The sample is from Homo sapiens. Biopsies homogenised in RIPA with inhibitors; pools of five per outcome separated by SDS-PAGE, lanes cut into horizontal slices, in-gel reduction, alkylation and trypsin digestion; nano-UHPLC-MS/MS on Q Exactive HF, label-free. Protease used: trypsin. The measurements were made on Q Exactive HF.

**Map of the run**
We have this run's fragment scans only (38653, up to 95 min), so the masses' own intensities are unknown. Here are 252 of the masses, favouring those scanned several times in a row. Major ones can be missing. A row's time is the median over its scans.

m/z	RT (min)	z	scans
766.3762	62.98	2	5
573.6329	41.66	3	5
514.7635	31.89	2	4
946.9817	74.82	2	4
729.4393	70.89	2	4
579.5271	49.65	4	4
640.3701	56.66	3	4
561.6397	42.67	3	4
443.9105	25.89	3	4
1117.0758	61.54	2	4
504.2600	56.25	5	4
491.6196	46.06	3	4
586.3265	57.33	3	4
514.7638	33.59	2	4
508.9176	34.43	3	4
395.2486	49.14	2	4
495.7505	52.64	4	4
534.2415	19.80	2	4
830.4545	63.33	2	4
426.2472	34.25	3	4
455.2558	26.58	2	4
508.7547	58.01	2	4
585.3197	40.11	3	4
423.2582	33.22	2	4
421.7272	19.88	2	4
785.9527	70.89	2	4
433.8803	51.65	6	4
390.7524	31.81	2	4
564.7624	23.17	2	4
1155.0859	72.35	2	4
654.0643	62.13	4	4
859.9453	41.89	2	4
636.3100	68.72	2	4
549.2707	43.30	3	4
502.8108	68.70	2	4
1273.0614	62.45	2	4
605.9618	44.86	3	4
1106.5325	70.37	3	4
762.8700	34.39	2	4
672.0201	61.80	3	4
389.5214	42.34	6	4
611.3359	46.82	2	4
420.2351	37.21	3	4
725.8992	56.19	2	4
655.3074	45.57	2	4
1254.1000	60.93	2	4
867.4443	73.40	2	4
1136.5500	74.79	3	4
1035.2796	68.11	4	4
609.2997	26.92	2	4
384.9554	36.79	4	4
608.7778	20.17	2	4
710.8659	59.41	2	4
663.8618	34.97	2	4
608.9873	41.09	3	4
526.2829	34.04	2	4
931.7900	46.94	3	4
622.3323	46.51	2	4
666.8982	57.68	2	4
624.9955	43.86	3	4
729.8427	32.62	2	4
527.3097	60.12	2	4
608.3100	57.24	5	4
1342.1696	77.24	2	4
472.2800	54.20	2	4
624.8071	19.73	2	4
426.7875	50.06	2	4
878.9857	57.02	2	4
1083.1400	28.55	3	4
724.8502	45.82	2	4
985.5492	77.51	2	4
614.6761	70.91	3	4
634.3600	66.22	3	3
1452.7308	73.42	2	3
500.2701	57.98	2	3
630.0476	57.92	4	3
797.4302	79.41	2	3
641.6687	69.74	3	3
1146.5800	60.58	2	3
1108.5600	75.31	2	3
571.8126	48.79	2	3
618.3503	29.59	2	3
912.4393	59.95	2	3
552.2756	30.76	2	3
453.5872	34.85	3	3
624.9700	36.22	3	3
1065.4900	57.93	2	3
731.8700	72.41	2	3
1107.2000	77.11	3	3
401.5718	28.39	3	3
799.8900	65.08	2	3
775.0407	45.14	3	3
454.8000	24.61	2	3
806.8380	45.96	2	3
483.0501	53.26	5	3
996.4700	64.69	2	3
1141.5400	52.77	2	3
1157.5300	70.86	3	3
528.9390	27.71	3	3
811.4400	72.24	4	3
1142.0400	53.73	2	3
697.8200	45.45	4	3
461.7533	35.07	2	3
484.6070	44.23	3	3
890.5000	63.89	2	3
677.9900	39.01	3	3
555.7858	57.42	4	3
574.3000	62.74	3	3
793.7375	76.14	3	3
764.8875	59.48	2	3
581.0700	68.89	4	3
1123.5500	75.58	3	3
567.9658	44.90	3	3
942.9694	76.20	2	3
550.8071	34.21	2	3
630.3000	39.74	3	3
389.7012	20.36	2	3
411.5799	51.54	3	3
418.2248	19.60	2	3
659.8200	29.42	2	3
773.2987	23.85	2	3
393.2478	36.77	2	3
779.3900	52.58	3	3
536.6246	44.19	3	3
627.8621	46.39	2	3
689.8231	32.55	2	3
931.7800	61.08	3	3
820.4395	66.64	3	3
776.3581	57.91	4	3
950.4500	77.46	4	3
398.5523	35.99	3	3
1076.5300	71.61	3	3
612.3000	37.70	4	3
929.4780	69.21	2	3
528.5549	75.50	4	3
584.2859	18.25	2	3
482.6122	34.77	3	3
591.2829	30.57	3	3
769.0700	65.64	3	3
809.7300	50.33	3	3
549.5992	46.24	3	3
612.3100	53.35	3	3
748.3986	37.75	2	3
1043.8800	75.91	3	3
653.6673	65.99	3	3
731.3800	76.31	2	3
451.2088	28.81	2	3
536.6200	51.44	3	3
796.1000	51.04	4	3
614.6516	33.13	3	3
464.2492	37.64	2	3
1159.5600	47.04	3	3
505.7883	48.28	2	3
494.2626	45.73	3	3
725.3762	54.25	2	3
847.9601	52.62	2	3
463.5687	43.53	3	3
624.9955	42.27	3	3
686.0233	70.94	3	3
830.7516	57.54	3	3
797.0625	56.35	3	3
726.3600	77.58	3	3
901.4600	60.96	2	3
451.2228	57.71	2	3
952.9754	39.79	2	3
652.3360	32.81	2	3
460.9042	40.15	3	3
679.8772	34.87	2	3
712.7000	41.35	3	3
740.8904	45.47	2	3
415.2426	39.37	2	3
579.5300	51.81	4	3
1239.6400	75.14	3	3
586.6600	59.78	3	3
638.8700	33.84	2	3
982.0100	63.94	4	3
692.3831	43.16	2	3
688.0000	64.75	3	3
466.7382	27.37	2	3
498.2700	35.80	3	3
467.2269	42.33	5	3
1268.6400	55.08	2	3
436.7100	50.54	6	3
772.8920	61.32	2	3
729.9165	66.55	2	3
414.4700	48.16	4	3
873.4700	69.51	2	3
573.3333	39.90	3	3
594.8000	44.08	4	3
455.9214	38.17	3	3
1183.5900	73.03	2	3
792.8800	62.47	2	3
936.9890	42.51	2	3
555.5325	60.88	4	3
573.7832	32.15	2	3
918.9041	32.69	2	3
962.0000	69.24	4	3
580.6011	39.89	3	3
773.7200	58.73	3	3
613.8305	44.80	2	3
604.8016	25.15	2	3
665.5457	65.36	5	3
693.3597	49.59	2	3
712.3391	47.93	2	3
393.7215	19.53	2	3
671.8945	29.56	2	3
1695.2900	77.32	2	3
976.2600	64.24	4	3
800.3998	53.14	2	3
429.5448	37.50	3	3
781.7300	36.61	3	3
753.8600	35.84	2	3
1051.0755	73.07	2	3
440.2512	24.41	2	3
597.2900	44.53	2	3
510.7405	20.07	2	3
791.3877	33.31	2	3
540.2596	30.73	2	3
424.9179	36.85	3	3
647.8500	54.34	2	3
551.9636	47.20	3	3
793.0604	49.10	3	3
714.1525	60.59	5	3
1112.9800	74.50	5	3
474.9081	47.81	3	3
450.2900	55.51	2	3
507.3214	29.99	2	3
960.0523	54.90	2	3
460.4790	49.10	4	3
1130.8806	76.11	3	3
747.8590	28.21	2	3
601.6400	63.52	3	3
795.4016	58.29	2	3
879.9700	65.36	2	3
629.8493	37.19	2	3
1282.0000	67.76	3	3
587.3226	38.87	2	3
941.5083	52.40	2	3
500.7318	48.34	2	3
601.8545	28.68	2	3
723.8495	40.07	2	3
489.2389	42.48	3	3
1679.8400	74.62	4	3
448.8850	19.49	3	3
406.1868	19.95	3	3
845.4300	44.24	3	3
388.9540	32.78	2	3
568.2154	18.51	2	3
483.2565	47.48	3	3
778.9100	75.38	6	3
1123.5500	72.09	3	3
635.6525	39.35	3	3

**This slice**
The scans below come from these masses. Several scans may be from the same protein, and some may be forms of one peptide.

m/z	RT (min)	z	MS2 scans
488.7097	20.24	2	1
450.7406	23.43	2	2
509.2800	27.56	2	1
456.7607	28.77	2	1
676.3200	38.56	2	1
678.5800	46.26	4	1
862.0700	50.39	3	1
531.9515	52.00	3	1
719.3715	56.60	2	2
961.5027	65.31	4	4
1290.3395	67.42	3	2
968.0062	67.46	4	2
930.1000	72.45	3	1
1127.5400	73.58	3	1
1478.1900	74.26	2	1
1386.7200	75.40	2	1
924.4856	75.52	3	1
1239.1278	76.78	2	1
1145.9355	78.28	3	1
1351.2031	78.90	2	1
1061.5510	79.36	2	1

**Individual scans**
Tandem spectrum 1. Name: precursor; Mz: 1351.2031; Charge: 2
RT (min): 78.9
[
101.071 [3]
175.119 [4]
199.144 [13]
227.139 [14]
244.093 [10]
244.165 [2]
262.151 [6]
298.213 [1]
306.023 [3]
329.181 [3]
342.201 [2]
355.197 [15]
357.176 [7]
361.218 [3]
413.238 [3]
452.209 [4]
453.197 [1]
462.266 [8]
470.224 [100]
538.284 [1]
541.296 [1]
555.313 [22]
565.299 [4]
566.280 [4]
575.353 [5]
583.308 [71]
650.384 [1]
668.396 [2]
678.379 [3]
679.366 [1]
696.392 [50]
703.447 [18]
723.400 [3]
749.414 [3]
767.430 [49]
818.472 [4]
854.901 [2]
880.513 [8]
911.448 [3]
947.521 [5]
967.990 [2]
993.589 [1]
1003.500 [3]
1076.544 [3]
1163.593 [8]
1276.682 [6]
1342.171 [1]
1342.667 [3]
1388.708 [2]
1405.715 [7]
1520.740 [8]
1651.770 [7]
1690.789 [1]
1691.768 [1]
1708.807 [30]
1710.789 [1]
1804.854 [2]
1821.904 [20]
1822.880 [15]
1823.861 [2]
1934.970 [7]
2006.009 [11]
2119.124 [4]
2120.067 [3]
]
Potential peptides:
1) [+26.0157]-SLQDIIAILGMDELSEEDKLTVSR (0.90)
Annotated peaks:
[
101.071 [3] [immonium Q]
175.119 [4] [y1]
199.144 [13] [a2]
227.139 [14] [b2]
244.093 [10] [int. QD]
244.165 [2] [n/a]
262.151 [6] [y2]
298.213 [1] [int. IIA]
306.023 [3] [n/a]
329.181 [3] [n/a]
342.201 [2] [int. DII]
355.197 [15] [b3]
357.176 [7] [int. LQD]
361.218 [3] [y3]
413.238 [3] [int. DIIA]
452.209 [4] [b4-H2O]
453.197 [1] [b4-NH3]
462.266 [8] [y4]
470.224 [100] [b4]
538.284 [1] [n/a]
541.296 [1] [n/a]
555.313 [22] [a5]
565.299 [4] [b5-H2O]
566.280 [4] [b5-NH3]
575.353 [5] [y5]
583.308 [71] [b5]
650.384 [1] [n/a]
668.396 [2] [a6]
678.379 [3] [b6-H2O]
679.366 [1] [b6-NH3]
696.392 [50] [b6]
703.447 [18] [y6]
723.400 [3] [n/a]
749.414 [3] [b7-H2O]
767.430 [49] [b7]
818.472 [4] [y7]
854.901 [2] [y15++]
880.513 [8] [b8]
911.448 [3] [y16++]
947.521 [5] [y8]
967.990 [2] [y17++]
993.589 [1] [b9]
1003.500 [3] [y18++]
1076.544 [3] [n/a]
1163.593 [8] [y10]
1276.682 [6] [y11]
1342.171 [1] [n/a]
1342.667 [3] [n/a]
1388.708 [2] [n/a]
1405.715 [7] [y12]
1520.740 [8] [y13]
1651.770 [7] [y14]
1690.789 [1] [y15-H2O]
1691.768 [1] [y15-NH3]
1708.807 [30] [y15]
1710.789 [1] [n/a]
1804.854 [2] [y16-NH3]
1821.904 [20] [y16]
1822.880 [15] [n/a]
1823.861 [2] [n/a]
1934.970 [7] [y17]
2006.009 [11] [y18]
2119.124 [4] [n/a]
2120.067 [3] [n/a]
]

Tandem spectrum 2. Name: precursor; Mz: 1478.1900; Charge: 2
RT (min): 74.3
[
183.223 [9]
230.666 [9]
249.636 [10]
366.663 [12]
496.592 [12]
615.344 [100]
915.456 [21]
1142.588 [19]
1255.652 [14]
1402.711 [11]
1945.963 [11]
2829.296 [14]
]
Potential peptides:
1) SDFEQNGTMGNVC[+57.0215]LFLNLANDPTIER (0.60)
2) anything else (0.40)
Annotated peaks:
[
183.223 [9] [n/a]
230.666 [9] [n/a]
249.636 [10] [n/a]
366.663 [12] [n/a]
496.592 [12] [n/a]
615.344 [100] [y5]
915.456 [21] [y8]
1142.588 [19] [y10]
1255.652 [14] [y11]
1402.711 [11] [y12]
1945.963 [11] [y17]
2829.296 [14] [n/a]
]

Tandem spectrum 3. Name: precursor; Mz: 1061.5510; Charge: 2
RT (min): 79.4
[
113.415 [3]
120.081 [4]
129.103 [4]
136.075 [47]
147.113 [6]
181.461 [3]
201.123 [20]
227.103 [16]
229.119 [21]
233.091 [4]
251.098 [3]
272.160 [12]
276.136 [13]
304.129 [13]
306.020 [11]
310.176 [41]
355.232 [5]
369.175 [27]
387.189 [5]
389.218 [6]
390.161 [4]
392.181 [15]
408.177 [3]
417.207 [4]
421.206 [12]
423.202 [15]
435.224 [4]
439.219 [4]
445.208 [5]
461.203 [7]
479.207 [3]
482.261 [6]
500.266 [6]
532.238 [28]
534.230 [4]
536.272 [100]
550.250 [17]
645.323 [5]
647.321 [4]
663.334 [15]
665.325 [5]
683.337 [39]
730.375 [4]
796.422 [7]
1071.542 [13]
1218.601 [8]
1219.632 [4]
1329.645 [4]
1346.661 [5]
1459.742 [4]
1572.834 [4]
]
Potential peptides:
1) DLYSALIQFFQIFPEYK (0.99)
Annotated peaks:
[
113.415 [3] [n/a]
120.081 [4] [immonium F]
129.103 [4] [y1-H2O]
136.075 [47] [immonium Y]
147.113 [6] [y1]
181.461 [3] [n/a]
201.123 [20] [a2]
227.103 [16] [int. PE]
229.119 [21] [b2]
233.091 [4] [n/a]
251.098 [3] [n/a]
272.160 [12] [int. SAL]
276.136 [13] [int. QF]
304.129 [13] [n/a]
306.020 [11] [n/a]
310.176 [41] [y2]
355.232 [5] [int. LIQ]
369.175 [27] [n/a]
387.189 [5] [n/a]
389.218 [6] [int. IQF]
390.161 [4] [n/a]
392.181 [15] [b3]
408.177 [3] [n/a]
417.207 [4] [n/a]
421.206 [12] [y3-H2O]
423.202 [15] [int. QFF]
435.224 [4] [int. LYSA]
439.219 [4] [y3]
445.208 [5] [n/a]
461.203 [7] [b4-H2O]
479.207 [3] [b4]
482.261 [6] [n/a]
500.266 [6] [n/a]
532.238 [28] [b5-H2O]
534.230 [4] [n/a]
536.272 [100] [y4]
550.250 [17] [b5]
645.323 [5] [b6-H2O]
647.321 [4] [n/a]
663.334 [15] [b6]
665.325 [5] [y5-H2O]
683.337 [39] [y5]
730.375 [4] [y11++]
796.422 [7] [y6]
1071.542 [13] [y8]
1218.601 [8] [y9]
1219.632 [4] [n/a]
1329.645 [4] [y10-NH3]
1346.661 [5] [y10]
1459.742 [4] [y11]
1572.834 [4] [y12]
]

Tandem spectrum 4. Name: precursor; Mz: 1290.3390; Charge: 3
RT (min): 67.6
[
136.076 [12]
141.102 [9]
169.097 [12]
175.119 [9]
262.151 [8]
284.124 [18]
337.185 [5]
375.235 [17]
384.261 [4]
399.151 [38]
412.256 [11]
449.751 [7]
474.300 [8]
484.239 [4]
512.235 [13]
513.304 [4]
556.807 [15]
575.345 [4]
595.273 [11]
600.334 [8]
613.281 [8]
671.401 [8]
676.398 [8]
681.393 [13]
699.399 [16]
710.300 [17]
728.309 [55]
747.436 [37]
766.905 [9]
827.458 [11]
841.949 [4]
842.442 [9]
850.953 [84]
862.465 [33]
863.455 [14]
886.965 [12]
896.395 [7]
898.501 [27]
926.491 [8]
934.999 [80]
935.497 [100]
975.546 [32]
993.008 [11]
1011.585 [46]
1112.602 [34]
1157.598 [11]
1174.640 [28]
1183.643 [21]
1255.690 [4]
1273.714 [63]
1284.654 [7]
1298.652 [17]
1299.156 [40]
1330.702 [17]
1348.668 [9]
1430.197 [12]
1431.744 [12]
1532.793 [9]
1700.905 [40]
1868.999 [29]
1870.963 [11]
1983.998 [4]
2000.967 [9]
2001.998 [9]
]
Potential peptides:
1) [+26.0157]-KGSITSVQAIYVPADDLTDPAPATTFAHLDATTVLSR (0.75)
2) anything else (0.25)
Annotated peaks:
[
136.076 [12] [immonium Y]
141.102 [9] [int. PA-CO]
169.097 [12] [int. PA]
175.119 [9] [y1]
262.151 [8] [y2]
284.124 [18] [int. PAD]
337.185 [5] [int. PAPA]
375.235 [17] [y3]
384.261 [4] [a4]
399.151 [38] [int. PADD]
412.256 [11] [b4]
449.751 [7] [b9++]
474.300 [8] [y4]
484.239 [4] [n/a]
512.235 [13] [int. PADDL]
513.304 [4] [b5]
556.807 [15] [y10++]
575.345 [4] [y5]
595.273 [11] [n/a]
600.334 [8] [b6]
613.281 [8] [int. PADDLT]
671.401 [8] [n/a]
676.398 [8] [y6]
681.393 [13] [b7-H2O]
699.399 [16] [b7]
710.300 [17] [n/a]
728.309 [55] [n/a]
747.436 [37] [y7]
766.905 [9] [y14++]
827.458 [11] [b8]
841.949 [4] [y16-H2O++]
842.442 [9] [y16-NH3++]
850.953 [84] [y16++]
862.465 [33] [y8]
863.455 [14] [n/a]
886.965 [12] [n/a]
896.395 [7] [n/a]
898.501 [27] [b9]
926.491 [8] [y18-NH3++]
934.999 [80] [y18++]
935.497 [100] [y18++ M+1]
975.546 [32] [y9]
993.008 [11] [n/a]
1011.585 [46] [b10]
1112.602 [34] [y10]
1157.598 [11] [b11-NH3]
1174.640 [28] [b11]
1183.643 [21] [y11]
1255.690 [4] [b12-H2O]
1273.714 [63] [b12]
1284.654 [7] [precursor-NH3+++]
1298.652 [17] [y25++]
1299.156 [40] [y25++ M+1]
1330.702 [17] [y12]
1348.668 [9] [n/a]
1430.197 [12] [n/a]
1431.744 [12] [y13]
1532.793 [9] [y14]
1700.905 [40] [y16]
1868.999 [29] [y18]
1870.963 [11] [n/a]
1983.998 [4] [y19]
2000.967 [9] [n/a]
2001.998 [9] [n/a]
]

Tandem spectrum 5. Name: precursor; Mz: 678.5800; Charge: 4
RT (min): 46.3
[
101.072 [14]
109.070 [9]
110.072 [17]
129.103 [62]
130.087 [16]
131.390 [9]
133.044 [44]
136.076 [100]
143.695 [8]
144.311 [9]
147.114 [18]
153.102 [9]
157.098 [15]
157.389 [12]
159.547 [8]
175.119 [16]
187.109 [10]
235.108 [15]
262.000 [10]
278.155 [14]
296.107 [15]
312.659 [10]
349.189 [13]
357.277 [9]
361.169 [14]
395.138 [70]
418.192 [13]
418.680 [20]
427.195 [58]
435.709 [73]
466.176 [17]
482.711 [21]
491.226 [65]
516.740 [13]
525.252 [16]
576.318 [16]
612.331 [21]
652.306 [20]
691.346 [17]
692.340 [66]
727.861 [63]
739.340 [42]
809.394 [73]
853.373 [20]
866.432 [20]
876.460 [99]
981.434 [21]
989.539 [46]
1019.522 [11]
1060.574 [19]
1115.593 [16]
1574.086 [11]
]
Potential peptides:
1) KDHGDVSNQLYAC[+57.0215]YAIGKDVQAMK (0.99)
Annotated peaks:
[
101.072 [14] [immonium Q]
109.070 [9] [n/a]
110.072 [17] [immonium H]
129.103 [62] [y1-H2O]
130.087 [16] [y1-NH3]
131.390 [9] [n/a]
133.044 [44] [immonium C(cam)]
136.076 [100] [immonium Y]
143.695 [8] [n/a]
144.311 [9] [n/a]
147.114 [18] [y1]
153.102 [9] [n/a]
157.098 [15] [n/a]
157.389 [12] [n/a]
159.547 [8] [n/a]
175.119 [16] [n/a]
187.109 [10] [int. VS]
235.108 [15] [int. YA]
262.000 [10] [n/a]
278.155 [14] [y2]
296.107 [15] [n/a]
312.659 [10] [n/a]
349.189 [13] [y3]
357.277 [9] [n/a]
361.169 [14] [b7-H2O++]
395.138 [70] [int. YAC[+57.0215]]
418.192 [13] [b8-H2O++]
418.680 [20] [b8-NH3++]
427.195 [58] [b8++]
435.709 [73] [n/a]
466.176 [17] [int. AC[+57.0215]YA]
482.711 [21] [b9-NH3++]
491.226 [65] [b9++]
516.740 [13] [n/a]
525.252 [16] [n/a]
576.318 [16] [y5]
612.331 [21] [y11++]
652.306 [20] [b6]
691.346 [17] [y6]
692.340 [66] [y12++]
727.861 [63] [y13++]
739.340 [42] [b7]
809.394 [73] [y14++]
853.373 [20] [b8]
866.432 [20] [n/a]
876.460 [99] [y8]
981.434 [21] [b9]
989.539 [46] [y9]
1019.522 [11] [n/a]
1060.574 [19] [y10]
1115.593 [16] [n/a]
1574.086 [11] [n/a]
]

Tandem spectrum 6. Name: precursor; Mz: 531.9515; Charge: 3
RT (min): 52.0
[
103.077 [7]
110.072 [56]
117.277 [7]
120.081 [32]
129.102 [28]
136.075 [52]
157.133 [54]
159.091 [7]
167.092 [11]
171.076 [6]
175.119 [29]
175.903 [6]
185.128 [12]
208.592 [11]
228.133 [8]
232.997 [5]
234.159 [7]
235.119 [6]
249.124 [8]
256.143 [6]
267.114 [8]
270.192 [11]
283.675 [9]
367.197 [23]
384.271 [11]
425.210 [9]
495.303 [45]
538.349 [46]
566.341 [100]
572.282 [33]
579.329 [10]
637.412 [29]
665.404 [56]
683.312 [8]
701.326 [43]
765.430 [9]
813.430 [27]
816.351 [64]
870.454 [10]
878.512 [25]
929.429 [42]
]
Potential peptides:
1) RIPQAVIDEFYSR (0.99)
Annotated peaks:
[
103.077 [7] [n/a]
110.072 [56] [n/a]
117.277 [7] [n/a]
120.081 [32] [immonium F]
129.102 [28] [n/a]
136.075 [52] [immonium Y]
157.133 [54] [n/a]
159.091 [7] [n/a]
167.092 [11] [n/a]
171.076 [6] [n/a]
175.119 [29] [y1]
175.903 [6] [n/a]
185.128 [12] [n/a]
208.592 [11] [n/a]
228.133 [8] [n/a]
232.997 [5] [n/a]
234.159 [7] [n/a]
235.119 [6] [n/a]
249.124 [8] [n/a]
256.143 [6] [n/a]
267.114 [8] [n/a]
270.192 [11] [b2]
283.675 [9] [b5++]
367.197 [23] [n/a]
384.271 [11] [n/a]
425.210 [9] [y3]
495.303 [45] [b4]
538.349 [46] [a5]
566.341 [100] [b5]
572.282 [33] [y4]
579.329 [10] [n/a]
637.412 [29] [a6]
665.404 [56] [b6]
683.312 [8] [y5-H2O]
701.326 [43] [y5]
765.430 [9] [n/a]
813.430 [27] [n/a]
816.351 [64] [y6]
870.454 [10] [n/a]
878.512 [25] [n/a]
929.429 [42] [y7]
]

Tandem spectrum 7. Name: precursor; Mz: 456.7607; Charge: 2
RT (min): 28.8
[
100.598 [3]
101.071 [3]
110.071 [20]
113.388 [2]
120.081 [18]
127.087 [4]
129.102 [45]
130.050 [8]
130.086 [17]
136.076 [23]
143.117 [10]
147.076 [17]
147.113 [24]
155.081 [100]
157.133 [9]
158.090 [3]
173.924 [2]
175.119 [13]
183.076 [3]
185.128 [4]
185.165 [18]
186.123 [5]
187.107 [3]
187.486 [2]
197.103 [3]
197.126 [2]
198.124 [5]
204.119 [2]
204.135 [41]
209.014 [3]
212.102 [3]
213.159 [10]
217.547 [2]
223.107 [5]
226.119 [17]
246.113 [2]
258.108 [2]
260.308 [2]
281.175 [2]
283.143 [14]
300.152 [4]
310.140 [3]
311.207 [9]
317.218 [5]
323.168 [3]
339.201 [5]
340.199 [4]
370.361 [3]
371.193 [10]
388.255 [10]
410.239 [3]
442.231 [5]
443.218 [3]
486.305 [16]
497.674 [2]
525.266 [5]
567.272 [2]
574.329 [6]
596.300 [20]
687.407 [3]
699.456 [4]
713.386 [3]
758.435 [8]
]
Potential peptides:
1) GPGAGGRRGK (0.95)
Annotated peaks:
[
100.598 [3] [n/a]
101.071 [3] [n/a]
110.071 [20] [n/a]
113.388 [2] [n/a]
120.081 [18] [n/a]
127.087 [4] [a2]
129.102 [45] [y1-H2O]
130.050 [8] [n/a]
130.086 [17] [y1-NH3]
136.076 [23] [n/a]
143.117 [10] [n/a]
147.076 [17] [n/a]
147.113 [24] [y1]
155.081 [100] [b2]
157.133 [9] [n/a]
158.090 [3] [n/a]
173.924 [2] [n/a]
175.119 [13] [n/a]
183.076 [3] [n/a]
185.128 [4] [n/a]
185.165 [18] [n/a]
186.123 [5] [y2-H2O]
187.107 [3] [y2-NH3]
187.486 [2] [n/a]
197.103 [3] [n/a]
197.126 [2] [n/a]
198.124 [5] [n/a]
204.119 [2] [n/a]
204.135 [41] [y2]
209.014 [3] [n/a]
212.102 [3] [b3]
213.159 [10] [n/a]
217.547 [2] [n/a]
223.107 [5] [n/a]
226.119 [17] [int. PGA]
246.113 [2] [n/a]
258.108 [2] [n/a]
260.308 [2] [n/a]
281.175 [2] [n/a]
283.143 [14] [b4]
300.152 [4] [n/a]
310.140 [3] [n/a]
311.207 [9] [n/a]
317.218 [5] [n/a]
323.168 [3] [n/a]
339.201 [5] [n/a]
340.199 [4] [n/a]
370.361 [3] [n/a]
371.193 [10] [n/a]
388.255 [10] [n/a]
410.239 [3] [n/a]
442.231 [5] [n/a]
443.218 [3] [n/a]
486.305 [16] [n/a]
497.674 [2] [n/a]
525.266 [5] [n/a]
567.272 [2] [n/a]
574.329 [6] [n/a]
596.300 [20] [n/a]
687.407 [3] [n/a]
699.456 [4] [n/a]
713.386 [3] [n/a]
758.435 [8] [y8]
]

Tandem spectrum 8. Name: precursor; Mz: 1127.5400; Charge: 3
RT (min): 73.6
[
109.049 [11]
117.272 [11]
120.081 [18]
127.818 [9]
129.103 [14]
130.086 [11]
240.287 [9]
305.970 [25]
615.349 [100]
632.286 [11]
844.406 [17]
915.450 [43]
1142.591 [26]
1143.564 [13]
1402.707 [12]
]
Potential peptides:
1) FFKSDFEQNGTMGNVC[+57.0215]LFLNLANDPTIER via the M+3 peak (0.30)
2) FFKSDFEQN[+0.9840]GTMGNVC[+57.0215]LFLNLANDPTIER via the M+2 peak (0.20)
3) anything else (0.50)
The extra dalton could be deamidation or an isotope peak.
Annotated peaks for the first candidate:
[
109.049 [11] [n/a]
117.272 [11] [n/a]
120.081 [18] [immonium F]
127.818 [9] [n/a]
129.103 [14] [n/a]
130.086 [11] [n/a]
240.287 [9] [n/a]
305.970 [25] [n/a]
615.349 [100] [y5]
632.286 [11] [n/a]
844.406 [17] [y7]
915.450 [43] [y8]
1142.591 [26] [y10]
1143.564 [13] [n/a]
1402.707 [12] [y12]
]

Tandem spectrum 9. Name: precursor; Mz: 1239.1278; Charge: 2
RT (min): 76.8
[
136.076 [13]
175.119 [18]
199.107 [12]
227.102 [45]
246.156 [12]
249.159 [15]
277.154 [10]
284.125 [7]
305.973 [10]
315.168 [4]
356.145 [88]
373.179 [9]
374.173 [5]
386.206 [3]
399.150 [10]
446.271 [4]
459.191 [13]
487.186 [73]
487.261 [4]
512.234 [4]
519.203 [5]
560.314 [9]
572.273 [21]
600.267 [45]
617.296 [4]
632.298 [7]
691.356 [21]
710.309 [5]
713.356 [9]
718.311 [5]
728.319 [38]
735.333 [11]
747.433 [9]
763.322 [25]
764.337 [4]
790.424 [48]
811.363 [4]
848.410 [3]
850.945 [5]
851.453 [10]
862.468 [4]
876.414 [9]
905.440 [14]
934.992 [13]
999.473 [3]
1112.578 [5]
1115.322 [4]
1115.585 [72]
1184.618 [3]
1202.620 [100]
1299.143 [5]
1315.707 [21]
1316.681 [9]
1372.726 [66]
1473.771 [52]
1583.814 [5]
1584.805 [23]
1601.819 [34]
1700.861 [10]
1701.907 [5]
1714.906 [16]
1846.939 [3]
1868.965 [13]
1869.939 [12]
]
Potential peptides:
1) IYPEEMIQTGISPIDVMNSIAR (0.99)
Annotated peaks:
[
136.076 [13] [immonium Y]
175.119 [18] [y1]
199.107 [12] [int. PE-CO]
227.102 [45] [int. PE]
246.156 [12] [y2]
249.159 [15] [a2]
277.154 [10] [b2]
284.125 [7] [n/a]
305.973 [10] [n/a]
315.168 [4] [int. NSI]
356.145 [88] [int. PEE]
373.179 [9] [n/a]
374.173 [5] [int. EMI]
386.206 [3] [n/a]
399.150 [10] [n/a]
446.271 [4] [y4]
459.191 [13] [n/a]
487.186 [73] [int. PEEM]
487.261 [4] [n/a]
512.234 [4] [n/a]
519.203 [5] [n/a]
560.314 [9] [y5]
572.273 [21] [n/a]
600.267 [45] [int. PEEMI]
617.296 [4] [n/a]
632.298 [7] [b5]
691.356 [21] [y6]
710.309 [5] [n/a]
713.356 [9] [n/a]
718.311 [5] [n/a]
728.319 [38] [n/a]
735.333 [11] [a6]
747.433 [9] [n/a]
763.322 [25] [b6]
764.337 [4] [n/a]
790.424 [48] [y7]
811.363 [4] [n/a]
848.410 [3] [n/a]
850.945 [5] [n/a]
851.453 [10] [n/a]
862.468 [4] [n/a]
876.414 [9] [b7]
905.440 [14] [y8]
934.992 [13] [n/a]
999.473 [3] [n/a]
1112.578 [5] [n/a]
1115.322 [4] [n/a]
1115.585 [72] [y10]
1184.618 [3] [y11-H2O]
1202.620 [100] [y11]
1299.143 [5] [n/a]
1315.707 [21] [y12]
1316.681 [9] [n/a]
1372.726 [66] [y13]
1473.771 [52] [y14]
1583.814 [5] [y15-H2O]
1584.805 [23] [y15-NH3]
1601.819 [34] [y15]
1700.861 [10] [n/a]
1701.907 [5] [n/a]
1714.906 [16] [y16]
1846.939 [3] [n/a]
1868.965 [13] [n/a]
1869.939 [12] [n/a]
]

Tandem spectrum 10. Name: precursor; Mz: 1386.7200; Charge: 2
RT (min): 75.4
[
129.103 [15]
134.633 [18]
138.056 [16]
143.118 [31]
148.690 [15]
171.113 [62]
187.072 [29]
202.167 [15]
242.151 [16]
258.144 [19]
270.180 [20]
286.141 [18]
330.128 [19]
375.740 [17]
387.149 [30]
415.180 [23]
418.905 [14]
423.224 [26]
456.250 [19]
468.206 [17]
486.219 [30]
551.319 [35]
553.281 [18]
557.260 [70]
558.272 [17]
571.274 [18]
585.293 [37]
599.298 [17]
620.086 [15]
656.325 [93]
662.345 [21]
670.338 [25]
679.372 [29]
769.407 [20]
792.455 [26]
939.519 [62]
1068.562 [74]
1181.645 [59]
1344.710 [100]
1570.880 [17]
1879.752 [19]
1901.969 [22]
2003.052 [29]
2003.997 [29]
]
Potential peptides:
1) AVVGEEALTSEDLLYLEFLQKFEK via the M+1 peak (0.99)
Annotated peaks:
[
129.103 [15] [y1-H2O]
134.633 [18] [n/a]
138.056 [16] [n/a]
143.118 [31] [a2]
148.690 [15] [n/a]
171.113 [62] [b2]
187.072 [29] [int. GE]
202.167 [15] [n/a]
242.151 [16] [int. LQ]
258.144 [19] [y2-H2O]
270.180 [20] [b3]
286.141 [18] [int. VGE]
330.128 [19] [int. EEA]
375.740 [17] [n/a]
387.149 [30] [int. GEEA]
415.180 [23] [int. VGEE]
418.905 [14] [n/a]
423.224 [26] [y3]
456.250 [19] [b5]
468.206 [17] [n/a]
486.219 [30] [n/a]
551.319 [35] [y4]
553.281 [18] [n/a]
557.260 [70] [n/a]
558.272 [17] [n/a]
571.274 [18] [n/a]
585.293 [37] [b6]
599.298 [17] [n/a]
620.086 [15] [n/a]
656.325 [93] [b7]
662.345 [21] [y5-NH3]
670.338 [25] [n/a]
679.372 [29] [y5]
769.407 [20] [b8]
792.455 [26] [y6]
939.519 [62] [y7]
1068.562 [74] [y8]
1181.645 [59] [y9]
1344.710 [100] [y10]
1570.880 [17] [y12]
1879.752 [19] [n/a]
1901.969 [22] [y15]
2003.052 [29] [y16]
2003.997 [29] [n/a]
]

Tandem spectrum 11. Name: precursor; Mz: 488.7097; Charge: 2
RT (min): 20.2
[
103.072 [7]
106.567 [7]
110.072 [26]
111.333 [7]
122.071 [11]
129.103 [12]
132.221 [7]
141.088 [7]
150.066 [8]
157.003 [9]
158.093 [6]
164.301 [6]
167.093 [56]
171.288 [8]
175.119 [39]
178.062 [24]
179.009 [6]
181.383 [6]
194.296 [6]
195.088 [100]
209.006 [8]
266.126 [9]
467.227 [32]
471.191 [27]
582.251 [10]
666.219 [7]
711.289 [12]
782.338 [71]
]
Potential peptides:
1) GHAEDYER (0.99)
Annotated peaks:
[
103.072 [7] [n/a]
106.567 [7] [n/a]
110.072 [26] [immonium H]
111.333 [7] [n/a]
122.071 [11] [n/a]
129.103 [12] [n/a]
132.221 [7] [n/a]
141.088 [7] [n/a]
150.066 [8] [n/a]
157.003 [9] [n/a]
158.093 [6] [y1-NH3]
164.301 [6] [n/a]
167.093 [56] [a2]
171.288 [8] [n/a]
175.119 [39] [y1]
178.062 [24] [n/a]
179.009 [6] [n/a]
181.383 [6] [n/a]
194.296 [6] [n/a]
195.088 [100] [b2]
209.006 [8] [n/a]
266.126 [9] [b3]
467.227 [32] [y3]
471.191 [27] [n/a]
582.251 [10] [y4]
666.219 [7] [n/a]
711.289 [12] [y5]
782.338 [71] [y6]
]

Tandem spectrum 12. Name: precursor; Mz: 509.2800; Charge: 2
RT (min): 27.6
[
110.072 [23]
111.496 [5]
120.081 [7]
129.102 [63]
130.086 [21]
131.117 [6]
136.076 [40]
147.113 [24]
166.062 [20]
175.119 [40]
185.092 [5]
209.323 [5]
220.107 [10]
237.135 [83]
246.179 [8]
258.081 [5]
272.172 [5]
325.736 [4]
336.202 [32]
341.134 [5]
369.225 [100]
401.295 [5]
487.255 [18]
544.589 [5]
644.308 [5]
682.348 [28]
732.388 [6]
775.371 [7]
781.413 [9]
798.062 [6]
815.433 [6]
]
Potential peptides:
1) VHVPTDPPR (0.98)
Annotated peaks:
[
110.072 [23] [immonium H]
111.496 [5] [n/a]
120.081 [7] [n/a]
129.102 [63] [n/a]
130.086 [21] [n/a]
131.117 [6] [n/a]
136.076 [40] [n/a]
147.113 [24] [n/a]
166.062 [20] [n/a]
175.119 [40] [y1]
185.092 [5] [n/a]
209.323 [5] [n/a]
220.107 [10] [n/a]
237.135 [83] [b2]
246.179 [8] [n/a]
258.081 [5] [n/a]
272.172 [5] [y2]
325.736 [4] [n/a]
336.202 [32] [b3]
341.134 [5] [n/a]
369.225 [100] [y3]
401.295 [5] [n/a]
487.255 [18] [n/a]
544.589 [5] [n/a]
644.308 [5] [n/a]
682.348 [28] [y6]
732.388 [6] [n/a]
775.371 [7] [n/a]
781.413 [9] [y7]
798.062 [6] [n/a]
815.433 [6] [n/a]
]

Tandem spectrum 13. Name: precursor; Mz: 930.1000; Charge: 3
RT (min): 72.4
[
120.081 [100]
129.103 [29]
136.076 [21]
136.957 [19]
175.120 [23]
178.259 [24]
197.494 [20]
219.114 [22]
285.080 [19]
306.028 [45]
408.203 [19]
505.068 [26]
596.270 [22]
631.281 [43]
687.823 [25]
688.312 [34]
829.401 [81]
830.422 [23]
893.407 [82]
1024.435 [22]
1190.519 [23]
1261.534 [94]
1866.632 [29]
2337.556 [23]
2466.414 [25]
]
Potential peptides:
1) AVLDYHDDNFAIVFAAMGVNM[+15.9949]ETAR via the M+2 peak (0.85)
2) anything else (0.15)
Annotated peaks:
[
120.081 [100] [immonium F]
129.103 [29] [n/a]
136.076 [21] [immonium Y]
136.957 [19] [n/a]
175.120 [23] [y1]
178.259 [24] [n/a]
197.494 [20] [n/a]
219.114 [22] [int. FA]
285.080 [19] [n/a]
306.028 [45] [n/a]
408.203 [19] [n/a]
505.068 [26] [n/a]
596.270 [22] [n/a]
631.281 [43] [b11++]
687.823 [25] [b12++]
688.312 [34] [n/a]
829.401 [81] [n/a]
830.422 [23] [n/a]
893.407 [82] [y8]
1024.435 [22] [n/a]
1190.519 [23] [b10]
1261.534 [94] [b11]
1866.632 [29] [n/a]
2337.556 [23] [n/a]
2466.414 [25] [n/a]
]

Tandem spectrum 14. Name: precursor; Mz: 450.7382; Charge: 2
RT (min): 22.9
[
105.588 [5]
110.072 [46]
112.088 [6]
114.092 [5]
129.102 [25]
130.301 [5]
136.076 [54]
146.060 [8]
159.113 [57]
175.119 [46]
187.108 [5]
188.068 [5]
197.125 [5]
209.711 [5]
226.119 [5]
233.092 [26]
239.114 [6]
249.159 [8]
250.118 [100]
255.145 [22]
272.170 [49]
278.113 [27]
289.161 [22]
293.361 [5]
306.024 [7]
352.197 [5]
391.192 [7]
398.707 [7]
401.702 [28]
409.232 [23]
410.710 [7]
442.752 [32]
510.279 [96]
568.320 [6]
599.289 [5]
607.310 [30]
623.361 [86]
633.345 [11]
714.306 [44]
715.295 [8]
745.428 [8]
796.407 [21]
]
Potential peptides:
1) NYITHPR (0.99)
Annotated peaks:
[
105.588 [5] [n/a]
110.072 [46] [immonium H]
112.088 [6] [immonium R-NH3]
114.092 [5] [n/a]
129.102 [25] [n/a]
130.301 [5] [n/a]
136.076 [54] [immonium Y]
146.060 [8] [n/a]
159.113 [57] [n/a]
175.119 [46] [y1]
187.108 [5] [n/a]
188.068 [5] [n/a]
197.125 [5] [n/a]
209.711 [5] [n/a]
226.119 [5] [n/a]
233.092 [26] [n/a]
239.114 [6] [int. TH]
249.159 [8] [n/a]
250.118 [100] [a2]
255.145 [22] [y2-NH3]
272.170 [49] [y2]
278.113 [27] [b2]
289.161 [22] [n/a]
293.361 [5] [n/a]
306.024 [7] [n/a]
352.197 [5] [int. ITH]
391.192 [7] [b3]
398.707 [7] [n/a]
401.702 [28] [n/a]
409.232 [23] [y3]
410.710 [7] [n/a]
442.752 [32] [n/a]
510.279 [96] [y4]
568.320 [6] [n/a]
599.289 [5] [n/a]
607.310 [30] [n/a]
623.361 [86] [y5]
633.345 [11] [n/a]
714.306 [44] [n/a]
715.295 [8] [n/a]
745.428 [8] [n/a]
796.407 [21] [n/a]
]

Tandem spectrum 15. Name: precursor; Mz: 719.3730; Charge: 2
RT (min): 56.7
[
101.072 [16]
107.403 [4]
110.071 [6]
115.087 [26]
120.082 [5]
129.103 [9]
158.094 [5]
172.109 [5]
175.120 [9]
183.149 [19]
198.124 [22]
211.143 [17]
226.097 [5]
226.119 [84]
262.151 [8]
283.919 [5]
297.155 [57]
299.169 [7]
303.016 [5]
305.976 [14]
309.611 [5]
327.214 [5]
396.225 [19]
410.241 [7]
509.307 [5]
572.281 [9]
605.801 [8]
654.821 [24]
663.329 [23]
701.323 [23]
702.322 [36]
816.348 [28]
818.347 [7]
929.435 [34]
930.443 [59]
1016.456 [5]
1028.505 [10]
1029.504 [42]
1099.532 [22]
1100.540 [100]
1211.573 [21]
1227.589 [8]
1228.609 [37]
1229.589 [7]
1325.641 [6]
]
Against scan 6, the neutral mass is about 156.10 Da lighter. The peaks in common include that scan's y1, y4, y5, y6 and y7. Moved by the same mass: scan 6's b5 to 410.241 (b4 here), b6 to 509.307 (b5 here).
Potential peptides:
1) IPQAVIDEFYSR (0.99)
Annotated peaks:
[
101.072 [16] [immonium Q]
107.403 [4] [n/a]
110.071 [6] [n/a]
115.087 [26] [n/a]
120.082 [5] [immonium F]
129.103 [9] [n/a]
158.094 [5] [y1-NH3]
172.109 [5] [n/a]
175.120 [9] [y1]
183.149 [19] [a2]
198.124 [22] [n/a]
211.143 [17] [b2]
226.097 [5] [n/a]
226.119 [84] [n/a]
262.151 [8] [y2]
283.919 [5] [n/a]
297.155 [57] [int. PQA]
299.169 [7] [int. QAV]
303.016 [5] [n/a]
305.976 [14] [n/a]
309.611 [5] [n/a]
327.214 [5] [n/a]
396.225 [19] [int. PQAV]
410.241 [7] [b4]
509.307 [5] [b5]
572.281 [9] [y4]
605.801 [8] [n/a]
654.821 [24] [n/a]
663.329 [23] [n/a]
701.323 [23] [y5]
702.322 [36] [n/a]
816.348 [28] [y6]
818.347 [7] [n/a]
929.435 [34] [y7]
930.443 [59] [n/a]
1016.456 [5] [n/a]
1028.505 [10] [y8]
1029.504 [42] [n/a]
1099.532 [22] [y9]
1100.540 [100] [n/a]
1211.573 [21] [n/a]
1227.589 [8] [y10]
1228.609 [37] [n/a]
1229.589 [7] [n/a]
1325.641 [6] [n/a]
]

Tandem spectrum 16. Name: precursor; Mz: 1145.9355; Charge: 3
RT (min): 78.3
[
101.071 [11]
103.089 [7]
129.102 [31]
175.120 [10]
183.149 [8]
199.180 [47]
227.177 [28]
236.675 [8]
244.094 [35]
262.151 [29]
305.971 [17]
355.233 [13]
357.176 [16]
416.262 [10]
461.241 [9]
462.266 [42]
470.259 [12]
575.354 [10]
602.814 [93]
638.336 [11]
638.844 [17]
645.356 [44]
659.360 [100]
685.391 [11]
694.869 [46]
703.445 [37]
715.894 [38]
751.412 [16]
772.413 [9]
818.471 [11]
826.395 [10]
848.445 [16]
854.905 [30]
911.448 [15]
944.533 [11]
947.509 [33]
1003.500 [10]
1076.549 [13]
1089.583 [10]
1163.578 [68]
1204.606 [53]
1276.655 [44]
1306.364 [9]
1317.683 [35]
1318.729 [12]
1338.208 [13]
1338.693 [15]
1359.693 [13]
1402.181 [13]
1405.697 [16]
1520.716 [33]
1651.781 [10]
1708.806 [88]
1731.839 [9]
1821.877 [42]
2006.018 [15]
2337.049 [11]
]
Against scan 1, the neutral mass is about 734.39 Da heavier. Recurring here: that scan's y13, y14, y15, y15++, y16, y16++, y18 and y18++. Moved by the same mass: that scan's b3 to 1089.583 (b9 here), b4 to 1204.606 (b10 here), b5 to 1317.683 (b11 here).
Potential peptides:
1) ILQDYKSLQDIIAILGMDELSEEDKLTVSR (0.99)
Annotated peaks:
[
101.071 [11] [immonium Q]
103.089 [7] [n/a]
129.102 [31] [n/a]
175.120 [10] [y1]
183.149 [8] [n/a]
199.180 [47] [a2]
227.177 [28] [b2]
236.675 [8] [n/a]
244.094 [35] [int. QD]
262.151 [29] [y2]
305.971 [17] [n/a]
355.233 [13] [b3]
357.176 [16] [int. LQD]
416.262 [10] [n/a]
461.241 [9] [n/a]
462.266 [42] [y4]
470.259 [12] [b4]
575.354 [10] [y5]
602.814 [93] [b10++]
638.336 [11] [n/a]
638.844 [17] [y11++]
645.356 [44] [n/a]
659.360 [100] [b11++]
685.391 [11] [n/a]
694.869 [46] [n/a]
703.445 [37] [y6]
715.894 [38] [b12++]
751.412 [16] [b13++]
772.413 [9] [n/a]
818.471 [11] [y7]
826.395 [10] [y14++]
848.445 [16] [b7]
854.905 [30] [y15++]
911.448 [15] [y16++]
944.533 [11] [n/a]
947.509 [33] [y8]
1003.500 [10] [y18++]
1076.549 [13] [y9]
1089.583 [10] [b9]
1163.578 [68] [y10]
1204.606 [53] [b10]
1276.655 [44] [y11]
1306.364 [9] [n/a]
1317.683 [35] [b11]
1318.729 [12] [n/a]
1338.208 [13] [y24++]
1338.693 [15] [n/a]
1359.693 [13] [n/a]
1402.181 [13] [n/a]
1405.697 [16] [y12]
1520.716 [33] [y13]
1651.781 [10] [y14]
1708.806 [88] [y15]
1731.839 [9] [n/a]
1821.877 [42] [y16]
2006.018 [15] [y18]
2337.049 [11] [n/a]
]

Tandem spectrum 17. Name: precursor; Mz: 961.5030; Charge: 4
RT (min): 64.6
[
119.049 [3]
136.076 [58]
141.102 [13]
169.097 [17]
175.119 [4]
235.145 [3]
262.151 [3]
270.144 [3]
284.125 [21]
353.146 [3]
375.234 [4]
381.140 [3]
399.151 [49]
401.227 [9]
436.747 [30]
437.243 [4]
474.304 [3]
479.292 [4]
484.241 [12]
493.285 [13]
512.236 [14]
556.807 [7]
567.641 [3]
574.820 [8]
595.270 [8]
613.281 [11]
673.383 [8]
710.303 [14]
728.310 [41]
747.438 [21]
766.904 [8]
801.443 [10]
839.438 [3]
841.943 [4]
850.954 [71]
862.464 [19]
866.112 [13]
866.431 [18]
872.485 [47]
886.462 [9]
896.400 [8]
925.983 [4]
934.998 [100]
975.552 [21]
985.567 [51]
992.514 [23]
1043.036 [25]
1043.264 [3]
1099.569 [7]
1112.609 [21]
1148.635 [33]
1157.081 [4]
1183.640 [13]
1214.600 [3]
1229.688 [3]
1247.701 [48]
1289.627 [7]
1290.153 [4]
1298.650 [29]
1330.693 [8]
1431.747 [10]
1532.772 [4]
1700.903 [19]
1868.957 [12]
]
Potential peptides:
1) KGSITSVQAIYVPADDLTDPAPATTFAHLDATTVLSR (0.99)
Annotated peaks:
[
119.049 [3] [n/a]
136.076 [58] [immonium Y]
141.102 [13] [n/a]
169.097 [17] [b2-NH3]
175.119 [4] [y1]
235.145 [3] [b5-H2O++]
262.151 [3] [y2]
270.144 [3] [int. PAT]
284.125 [21] [int. PAD]
353.146 [3] [n/a]
375.234 [4] [y3]
381.140 [3] [n/a]
399.151 [49] [int. PADD]
401.227 [9] [b8++]
436.747 [30] [b9++]
437.243 [4] [n/a]
474.304 [3] [y4]
479.292 [4] [n/a]
484.241 [12] [n/a]
493.285 [13] [b10++]
512.236 [14] [int. PADDL]
556.807 [7] [y10++]
567.641 [3] [y16+++]
574.820 [8] [b11++]
595.270 [8] [n/a]
613.281 [11] [int. PADDLT]
673.383 [8] [b7]
710.303 [14] [n/a]
728.310 [41] [n/a]
747.438 [21] [y7]
766.904 [8] [y14++]
801.443 [10] [b8]
839.438 [3] [n/a]
841.943 [4] [y16-H2O++]
850.954 [71] [y16++]
862.464 [19] [y8]
866.112 [13] [y25+++]
866.431 [18] [n/a]
872.485 [47] [b9]
886.462 [9] [y17++]
896.400 [8] [n/a]
925.983 [4] [y18-H2O++]
934.998 [100] [y18++]
975.552 [21] [y9]
985.567 [51] [b10]
992.514 [23] [y19++]
1043.036 [25] [y20++]
1043.264 [3] [n/a]
1099.569 [7] [y21++]
1112.609 [21] [y10]
1148.635 [33] [b11]
1157.081 [4] [y22++]
1183.640 [13] [y11]
1214.600 [3] [y23++]
1229.688 [3] [b12-H2O]
1247.701 [48] [b12]
1289.627 [7] [y25-H2O++]
1290.153 [4] [y25-NH3++]
1298.650 [29] [y25++]
1330.693 [8] [y12]
1431.747 [10] [y13]
1532.772 [4] [n/a]
1700.903 [19] [y16]
1868.957 [12] [y18]
]

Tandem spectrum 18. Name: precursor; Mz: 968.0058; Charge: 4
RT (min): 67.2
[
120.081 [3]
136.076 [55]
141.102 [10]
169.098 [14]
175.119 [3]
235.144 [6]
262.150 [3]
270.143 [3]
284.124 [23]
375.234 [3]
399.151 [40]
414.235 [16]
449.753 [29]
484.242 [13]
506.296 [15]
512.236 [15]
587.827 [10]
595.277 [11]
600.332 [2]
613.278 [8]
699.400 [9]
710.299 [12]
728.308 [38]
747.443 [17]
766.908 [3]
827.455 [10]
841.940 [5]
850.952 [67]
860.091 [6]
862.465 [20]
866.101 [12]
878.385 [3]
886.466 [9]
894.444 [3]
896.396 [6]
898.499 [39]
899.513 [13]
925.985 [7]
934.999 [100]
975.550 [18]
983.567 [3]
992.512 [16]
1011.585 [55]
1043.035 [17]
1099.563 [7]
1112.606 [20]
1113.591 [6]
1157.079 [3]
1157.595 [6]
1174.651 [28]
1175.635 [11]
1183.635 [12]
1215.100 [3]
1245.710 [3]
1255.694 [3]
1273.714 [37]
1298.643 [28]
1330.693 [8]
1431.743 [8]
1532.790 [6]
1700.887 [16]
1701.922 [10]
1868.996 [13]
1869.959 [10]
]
Compared with scan 17, the neutral mass is about 26.01 Da heavier. Shared peaks include that scan's y18, y18++, y19++, y20++, y21++, y22++, y25++ and y25+++. Shifted by that mass, divided by the ion's charge: that scan's b7 to 699.400, b8 to 827.455, b8++ to 414.235, b9 to 898.499, b9++ to 449.753.
Potential peptides:
1) [+26.0157]-KGSITSVQAIYVPADDLTDPAPATTFAHLDATTVLSR (0.55)
2) anything else (0.45)
Annotated peaks:
[
120.081 [3] [immonium F]
136.076 [55] [immonium Y]
141.102 [10] [int. PA-CO]
169.098 [14] [int. PA]
175.119 [3] [y1]
235.144 [6] [n/a]
262.150 [3] [y2]
270.143 [3] [int. PAT]
284.124 [23] [int. PAD]
375.234 [3] [y3]
399.151 [40] [int. PADD]
414.235 [16] [b8++]
449.753 [29] [b9++]
484.242 [13] [n/a]
506.296 [15] [b10++]
512.236 [15] [int. PADDL]
587.827 [10] [b11++]
595.277 [11] [n/a]
600.332 [2] [b6]
613.278 [8] [n/a]
699.400 [9] [b7]
710.299 [12] [n/a]
728.308 [38] [n/a]
747.443 [17] [y7]
766.908 [3] [y14++]
827.455 [10] [b8]
841.940 [5] [y16-H2O++]
850.952 [67] [y16++]
860.091 [6] [n/a]
862.465 [20] [y8]
866.101 [12] [y25+++]
878.385 [3] [n/a]
886.466 [9] [y17++]
894.444 [3] [n/a]
896.396 [6] [n/a]
898.499 [39] [b9]
899.513 [13] [n/a]
925.985 [7] [y18-H2O++]
934.999 [100] [y18++]
975.550 [18] [y9]
983.567 [3] [n/a]
992.512 [16] [y19++]
1011.585 [55] [b10]
1043.035 [17] [y20++]
1099.563 [7] [y21++]
1112.606 [20] [y10]
1113.591 [6] [n/a]
1157.079 [3] [y22++]
1157.595 [6] [n/a]
1174.651 [28] [b11]
1175.635 [11] [n/a]
1183.635 [12] [y11]
1215.100 [3] [n/a]
1245.710 [3] [n/a]
1255.694 [3] [b12-H2O]
1273.714 [37] [b12]
1298.643 [28] [y25++]
1330.693 [8] [y12]
1431.743 [8] [y13]
1532.790 [6] [y14]
1700.887 [16] [y16]
1701.922 [10] [n/a]
1868.996 [13] [y18]
1869.959 [10] [n/a]
]

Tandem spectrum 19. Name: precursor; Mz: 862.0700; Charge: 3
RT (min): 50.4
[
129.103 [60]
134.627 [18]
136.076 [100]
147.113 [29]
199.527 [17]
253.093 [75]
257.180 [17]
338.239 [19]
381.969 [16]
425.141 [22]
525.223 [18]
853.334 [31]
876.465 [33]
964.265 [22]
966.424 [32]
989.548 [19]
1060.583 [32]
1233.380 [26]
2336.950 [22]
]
Potential peptides:
1) DHGDVSNQLYAC[+57.0215]YAIGKDVQAMK via the M+1 peak (0.90)
Annotated peaks:
[
129.103 [60] [y1-H2O]
134.627 [18] [n/a]
136.076 [100] [immonium Y]
147.113 [29] [y1]
199.527 [17] [n/a]
253.093 [75] [b2]
257.180 [17] [n/a]
338.239 [19] [n/a]
381.969 [16] [n/a]
425.141 [22] [b4]
525.223 [18] [n/a]
853.334 [31] [b8]
876.465 [33] [y8]
964.265 [22] [n/a]
966.424 [32] [b9]
989.548 [19] [y9]
1060.583 [32] [y10]
1233.380 [26] [n/a]
2336.950 [22] [n/a]
]

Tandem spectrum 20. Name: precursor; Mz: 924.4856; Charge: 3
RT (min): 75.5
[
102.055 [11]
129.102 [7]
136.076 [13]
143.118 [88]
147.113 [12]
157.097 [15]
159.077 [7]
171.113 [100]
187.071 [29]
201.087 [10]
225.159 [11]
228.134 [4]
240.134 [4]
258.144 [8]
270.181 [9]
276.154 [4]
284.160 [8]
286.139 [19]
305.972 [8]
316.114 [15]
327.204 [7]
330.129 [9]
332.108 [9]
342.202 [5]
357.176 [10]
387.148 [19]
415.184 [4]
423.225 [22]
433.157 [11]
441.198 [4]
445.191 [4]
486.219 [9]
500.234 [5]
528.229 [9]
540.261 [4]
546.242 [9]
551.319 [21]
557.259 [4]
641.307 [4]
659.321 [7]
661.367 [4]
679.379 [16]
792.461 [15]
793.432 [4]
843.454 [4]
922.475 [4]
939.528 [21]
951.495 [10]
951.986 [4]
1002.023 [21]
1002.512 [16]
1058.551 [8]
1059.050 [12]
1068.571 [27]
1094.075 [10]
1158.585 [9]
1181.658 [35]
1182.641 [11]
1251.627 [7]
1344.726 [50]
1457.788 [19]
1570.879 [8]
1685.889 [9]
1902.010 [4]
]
Potential peptides:
1) AVVGEEALTSEDLLYLEFLQKFEK (0.99)
Annotated peaks:
[
102.055 [11] [immonium E]
129.102 [7] [y1-H2O]
136.076 [13] [immonium Y]
143.118 [88] [a2]
147.113 [12] [y1]
157.097 [15] [int. VG]
159.077 [7] [int. GE-CO]
171.113 [100] [b2]
187.071 [29] [int. GE]
201.087 [10] [int. EA]
225.159 [11] [n/a]
228.134 [4] [n/a]
240.134 [4] [n/a]
258.144 [8] [y2-H2O]
270.181 [9] [b3]
276.154 [4] [y2]
284.160 [8] [n/a]
286.139 [19] [int. VGE]
305.972 [8] [n/a]
316.114 [15] [int. GEE]
327.204 [7] [b4]
330.129 [9] [int. EEA]
332.108 [9] [int. SED]
342.202 [5] [int. DLL]
357.176 [10] [n/a]
387.148 [19] [int. GEEA]
415.184 [4] [int. VGEE]
423.225 [22] [y3]
433.157 [11] [int. TSED]
441.198 [4] [n/a]
445.191 [4] [int. SEDL]
486.219 [9] [n/a]
500.234 [5] [n/a]
528.229 [9] [n/a]
540.261 [4] [n/a]
546.242 [9] [n/a]
551.319 [21] [y4]
557.259 [4] [n/a]
641.307 [4] [n/a]
659.321 [7] [n/a]
661.367 [4] [y5-H2O]
679.379 [16] [y5]
792.461 [15] [y6]
793.432 [4] [n/a]
843.454 [4] [y13++]
922.475 [4] [n/a]
939.528 [21] [y7]
951.495 [10] [y15++]
951.986 [4] [n/a]
1002.023 [21] [y16++]
1002.512 [16] [n/a]
1058.551 [8] [y17++]
1059.050 [12] [y17++ M+1]
1068.571 [27] [y8]
1094.075 [10] [y18++]
1158.585 [9] [y19++]
1181.658 [35] [y9]
1182.641 [11] [n/a]
1251.627 [7] [y21++]
1344.726 [50] [y10]
1457.788 [19] [y11]
1570.879 [8] [y12]
1685.889 [9] [y13]
1902.010 [4] [y15]
]

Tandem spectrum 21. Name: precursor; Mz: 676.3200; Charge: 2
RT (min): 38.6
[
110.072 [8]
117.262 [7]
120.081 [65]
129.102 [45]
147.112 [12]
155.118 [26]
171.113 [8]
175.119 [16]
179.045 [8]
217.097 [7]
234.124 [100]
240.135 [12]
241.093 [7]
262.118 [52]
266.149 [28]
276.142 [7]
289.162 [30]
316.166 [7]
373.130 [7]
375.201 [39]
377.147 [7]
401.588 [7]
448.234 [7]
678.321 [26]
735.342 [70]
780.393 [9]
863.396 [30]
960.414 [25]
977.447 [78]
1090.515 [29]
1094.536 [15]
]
Potential peptides:
1) NFINQGPYENR (0.90)
Annotated peaks:
[
110.072 [8] [n/a]
117.262 [7] [n/a]
120.081 [65] [immonium F]
129.102 [45] [n/a]
147.112 [12] [n/a]
155.118 [26] [n/a]
171.113 [8] [n/a]
175.119 [16] [y1]
179.045 [8] [n/a]
217.097 [7] [n/a]
234.124 [100] [a2]
240.135 [12] [n/a]
241.093 [7] [n/a]
262.118 [52] [b2]
266.149 [28] [n/a]
276.142 [7] [n/a]
289.162 [30] [y2]
316.166 [7] [n/a]
373.130 [7] [n/a]
375.201 [39] [b3]
377.147 [7] [n/a]
401.588 [7] [n/a]
448.234 [7] [n/a]
678.321 [26] [y5]
735.342 [70] [y6]
780.393 [9] [n/a]
863.396 [30] [y7]
960.414 [25] [y8-NH3]
977.447 [78] [y8]
1090.515 [29] [y9]
1094.536 [15] [n/a]
]

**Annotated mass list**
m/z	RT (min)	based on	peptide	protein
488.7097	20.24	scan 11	GHAEDYER	CHDH
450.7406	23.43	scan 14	NYITHPR	ATP6V1B1
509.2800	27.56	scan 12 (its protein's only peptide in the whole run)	VHVPTDPPR	FBXW9 (rests on one peptide)
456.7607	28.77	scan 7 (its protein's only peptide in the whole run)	GPGAGGRRGK	MAP6D1 (rests on one peptide)
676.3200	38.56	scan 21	NFINQGPYENR	ATP6V1B1
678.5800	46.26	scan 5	KDHGDVSNQLYAC[+57.0215]YAIGKDVQAMK	ATP6V1B1
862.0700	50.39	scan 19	DHGDVSNQLYAC[+57.0215]YAIGKDVQAMK via the M+1 peak	ATP6V1B1
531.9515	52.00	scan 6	RIPQAVIDEFYSR	ATP6V1B1
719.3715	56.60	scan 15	IPQAVIDEFYSR	ATP6V1B1
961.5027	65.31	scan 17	KGSITSVQAIYVPADDLTDPAPATTFAHLDATTVLSR	ATP5F1B
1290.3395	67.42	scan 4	[+26.0157]-KGSITSVQAIYVPADDLTDPAPATTFAHLDATTVLSR (uncertain)	ATP5F1B, if the peptide is right
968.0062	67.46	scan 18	[+26.0157]-KGSITSVQAIYVPADDLTDPAPATTFAHLDATTVLSR (uncertain)	ATP5F1B, if the peptide is right
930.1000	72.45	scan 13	AVLDYHDDNFAIVFAAMGVNM[+15.9949]ETAR via the M+2 peak	ATP6V1B1
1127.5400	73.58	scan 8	FFKSDFEQNGTMGNVC[+57.0215]LFLNLANDPTIER via the M+3 peak (only a guess)	ATP6V1B1, if the peptide is right
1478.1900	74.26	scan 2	SDFEQNGTMGNVC[+57.0215]LFLNLANDPTIER (uncertain)	ATP6V1B1, if the peptide is right
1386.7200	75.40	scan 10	AVVGEEALTSEDLLYLEFLQKFEK via the M+1 peak	ATP6V1B1
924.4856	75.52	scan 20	AVVGEEALTSEDLLYLEFLQKFEK	ATP6V1B1
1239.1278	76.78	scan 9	IYPEEMIQTGISPIDVMNSIAR	ATP6V1B1
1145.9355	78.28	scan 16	ILQDYKSLQDIIAILGMDELSEEDKLTVSR	ATP5F1B
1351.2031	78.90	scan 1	[+26.0157]-SLQDIIAILGMDELSEEDKLTVSR	ATP5F1B
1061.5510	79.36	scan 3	DLYSALIQFFQIFPEYK	CPVL

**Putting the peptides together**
- Scans 1, 16 and 17: 3 peptides of ATP synthase F(1) complex subunit beta, mitochondrial (ATP5F1B, P06576). These scans cover residues 351-387 and 427-456 of its 529 residues. Scans 4 and 18 may belong here too.
- Scans 5, 6, 9, 10, 13, 14, 15, 19, 20 and 21: 9 peptides of V-type proton ATPase subunit B, kidney isoform (ATP6V1B1, P15313). These scans cover residues 32-38, 158-179, 212-236, 407-465 and 488-500 of its 513 residues. Scans 2 and 8 may belong here too.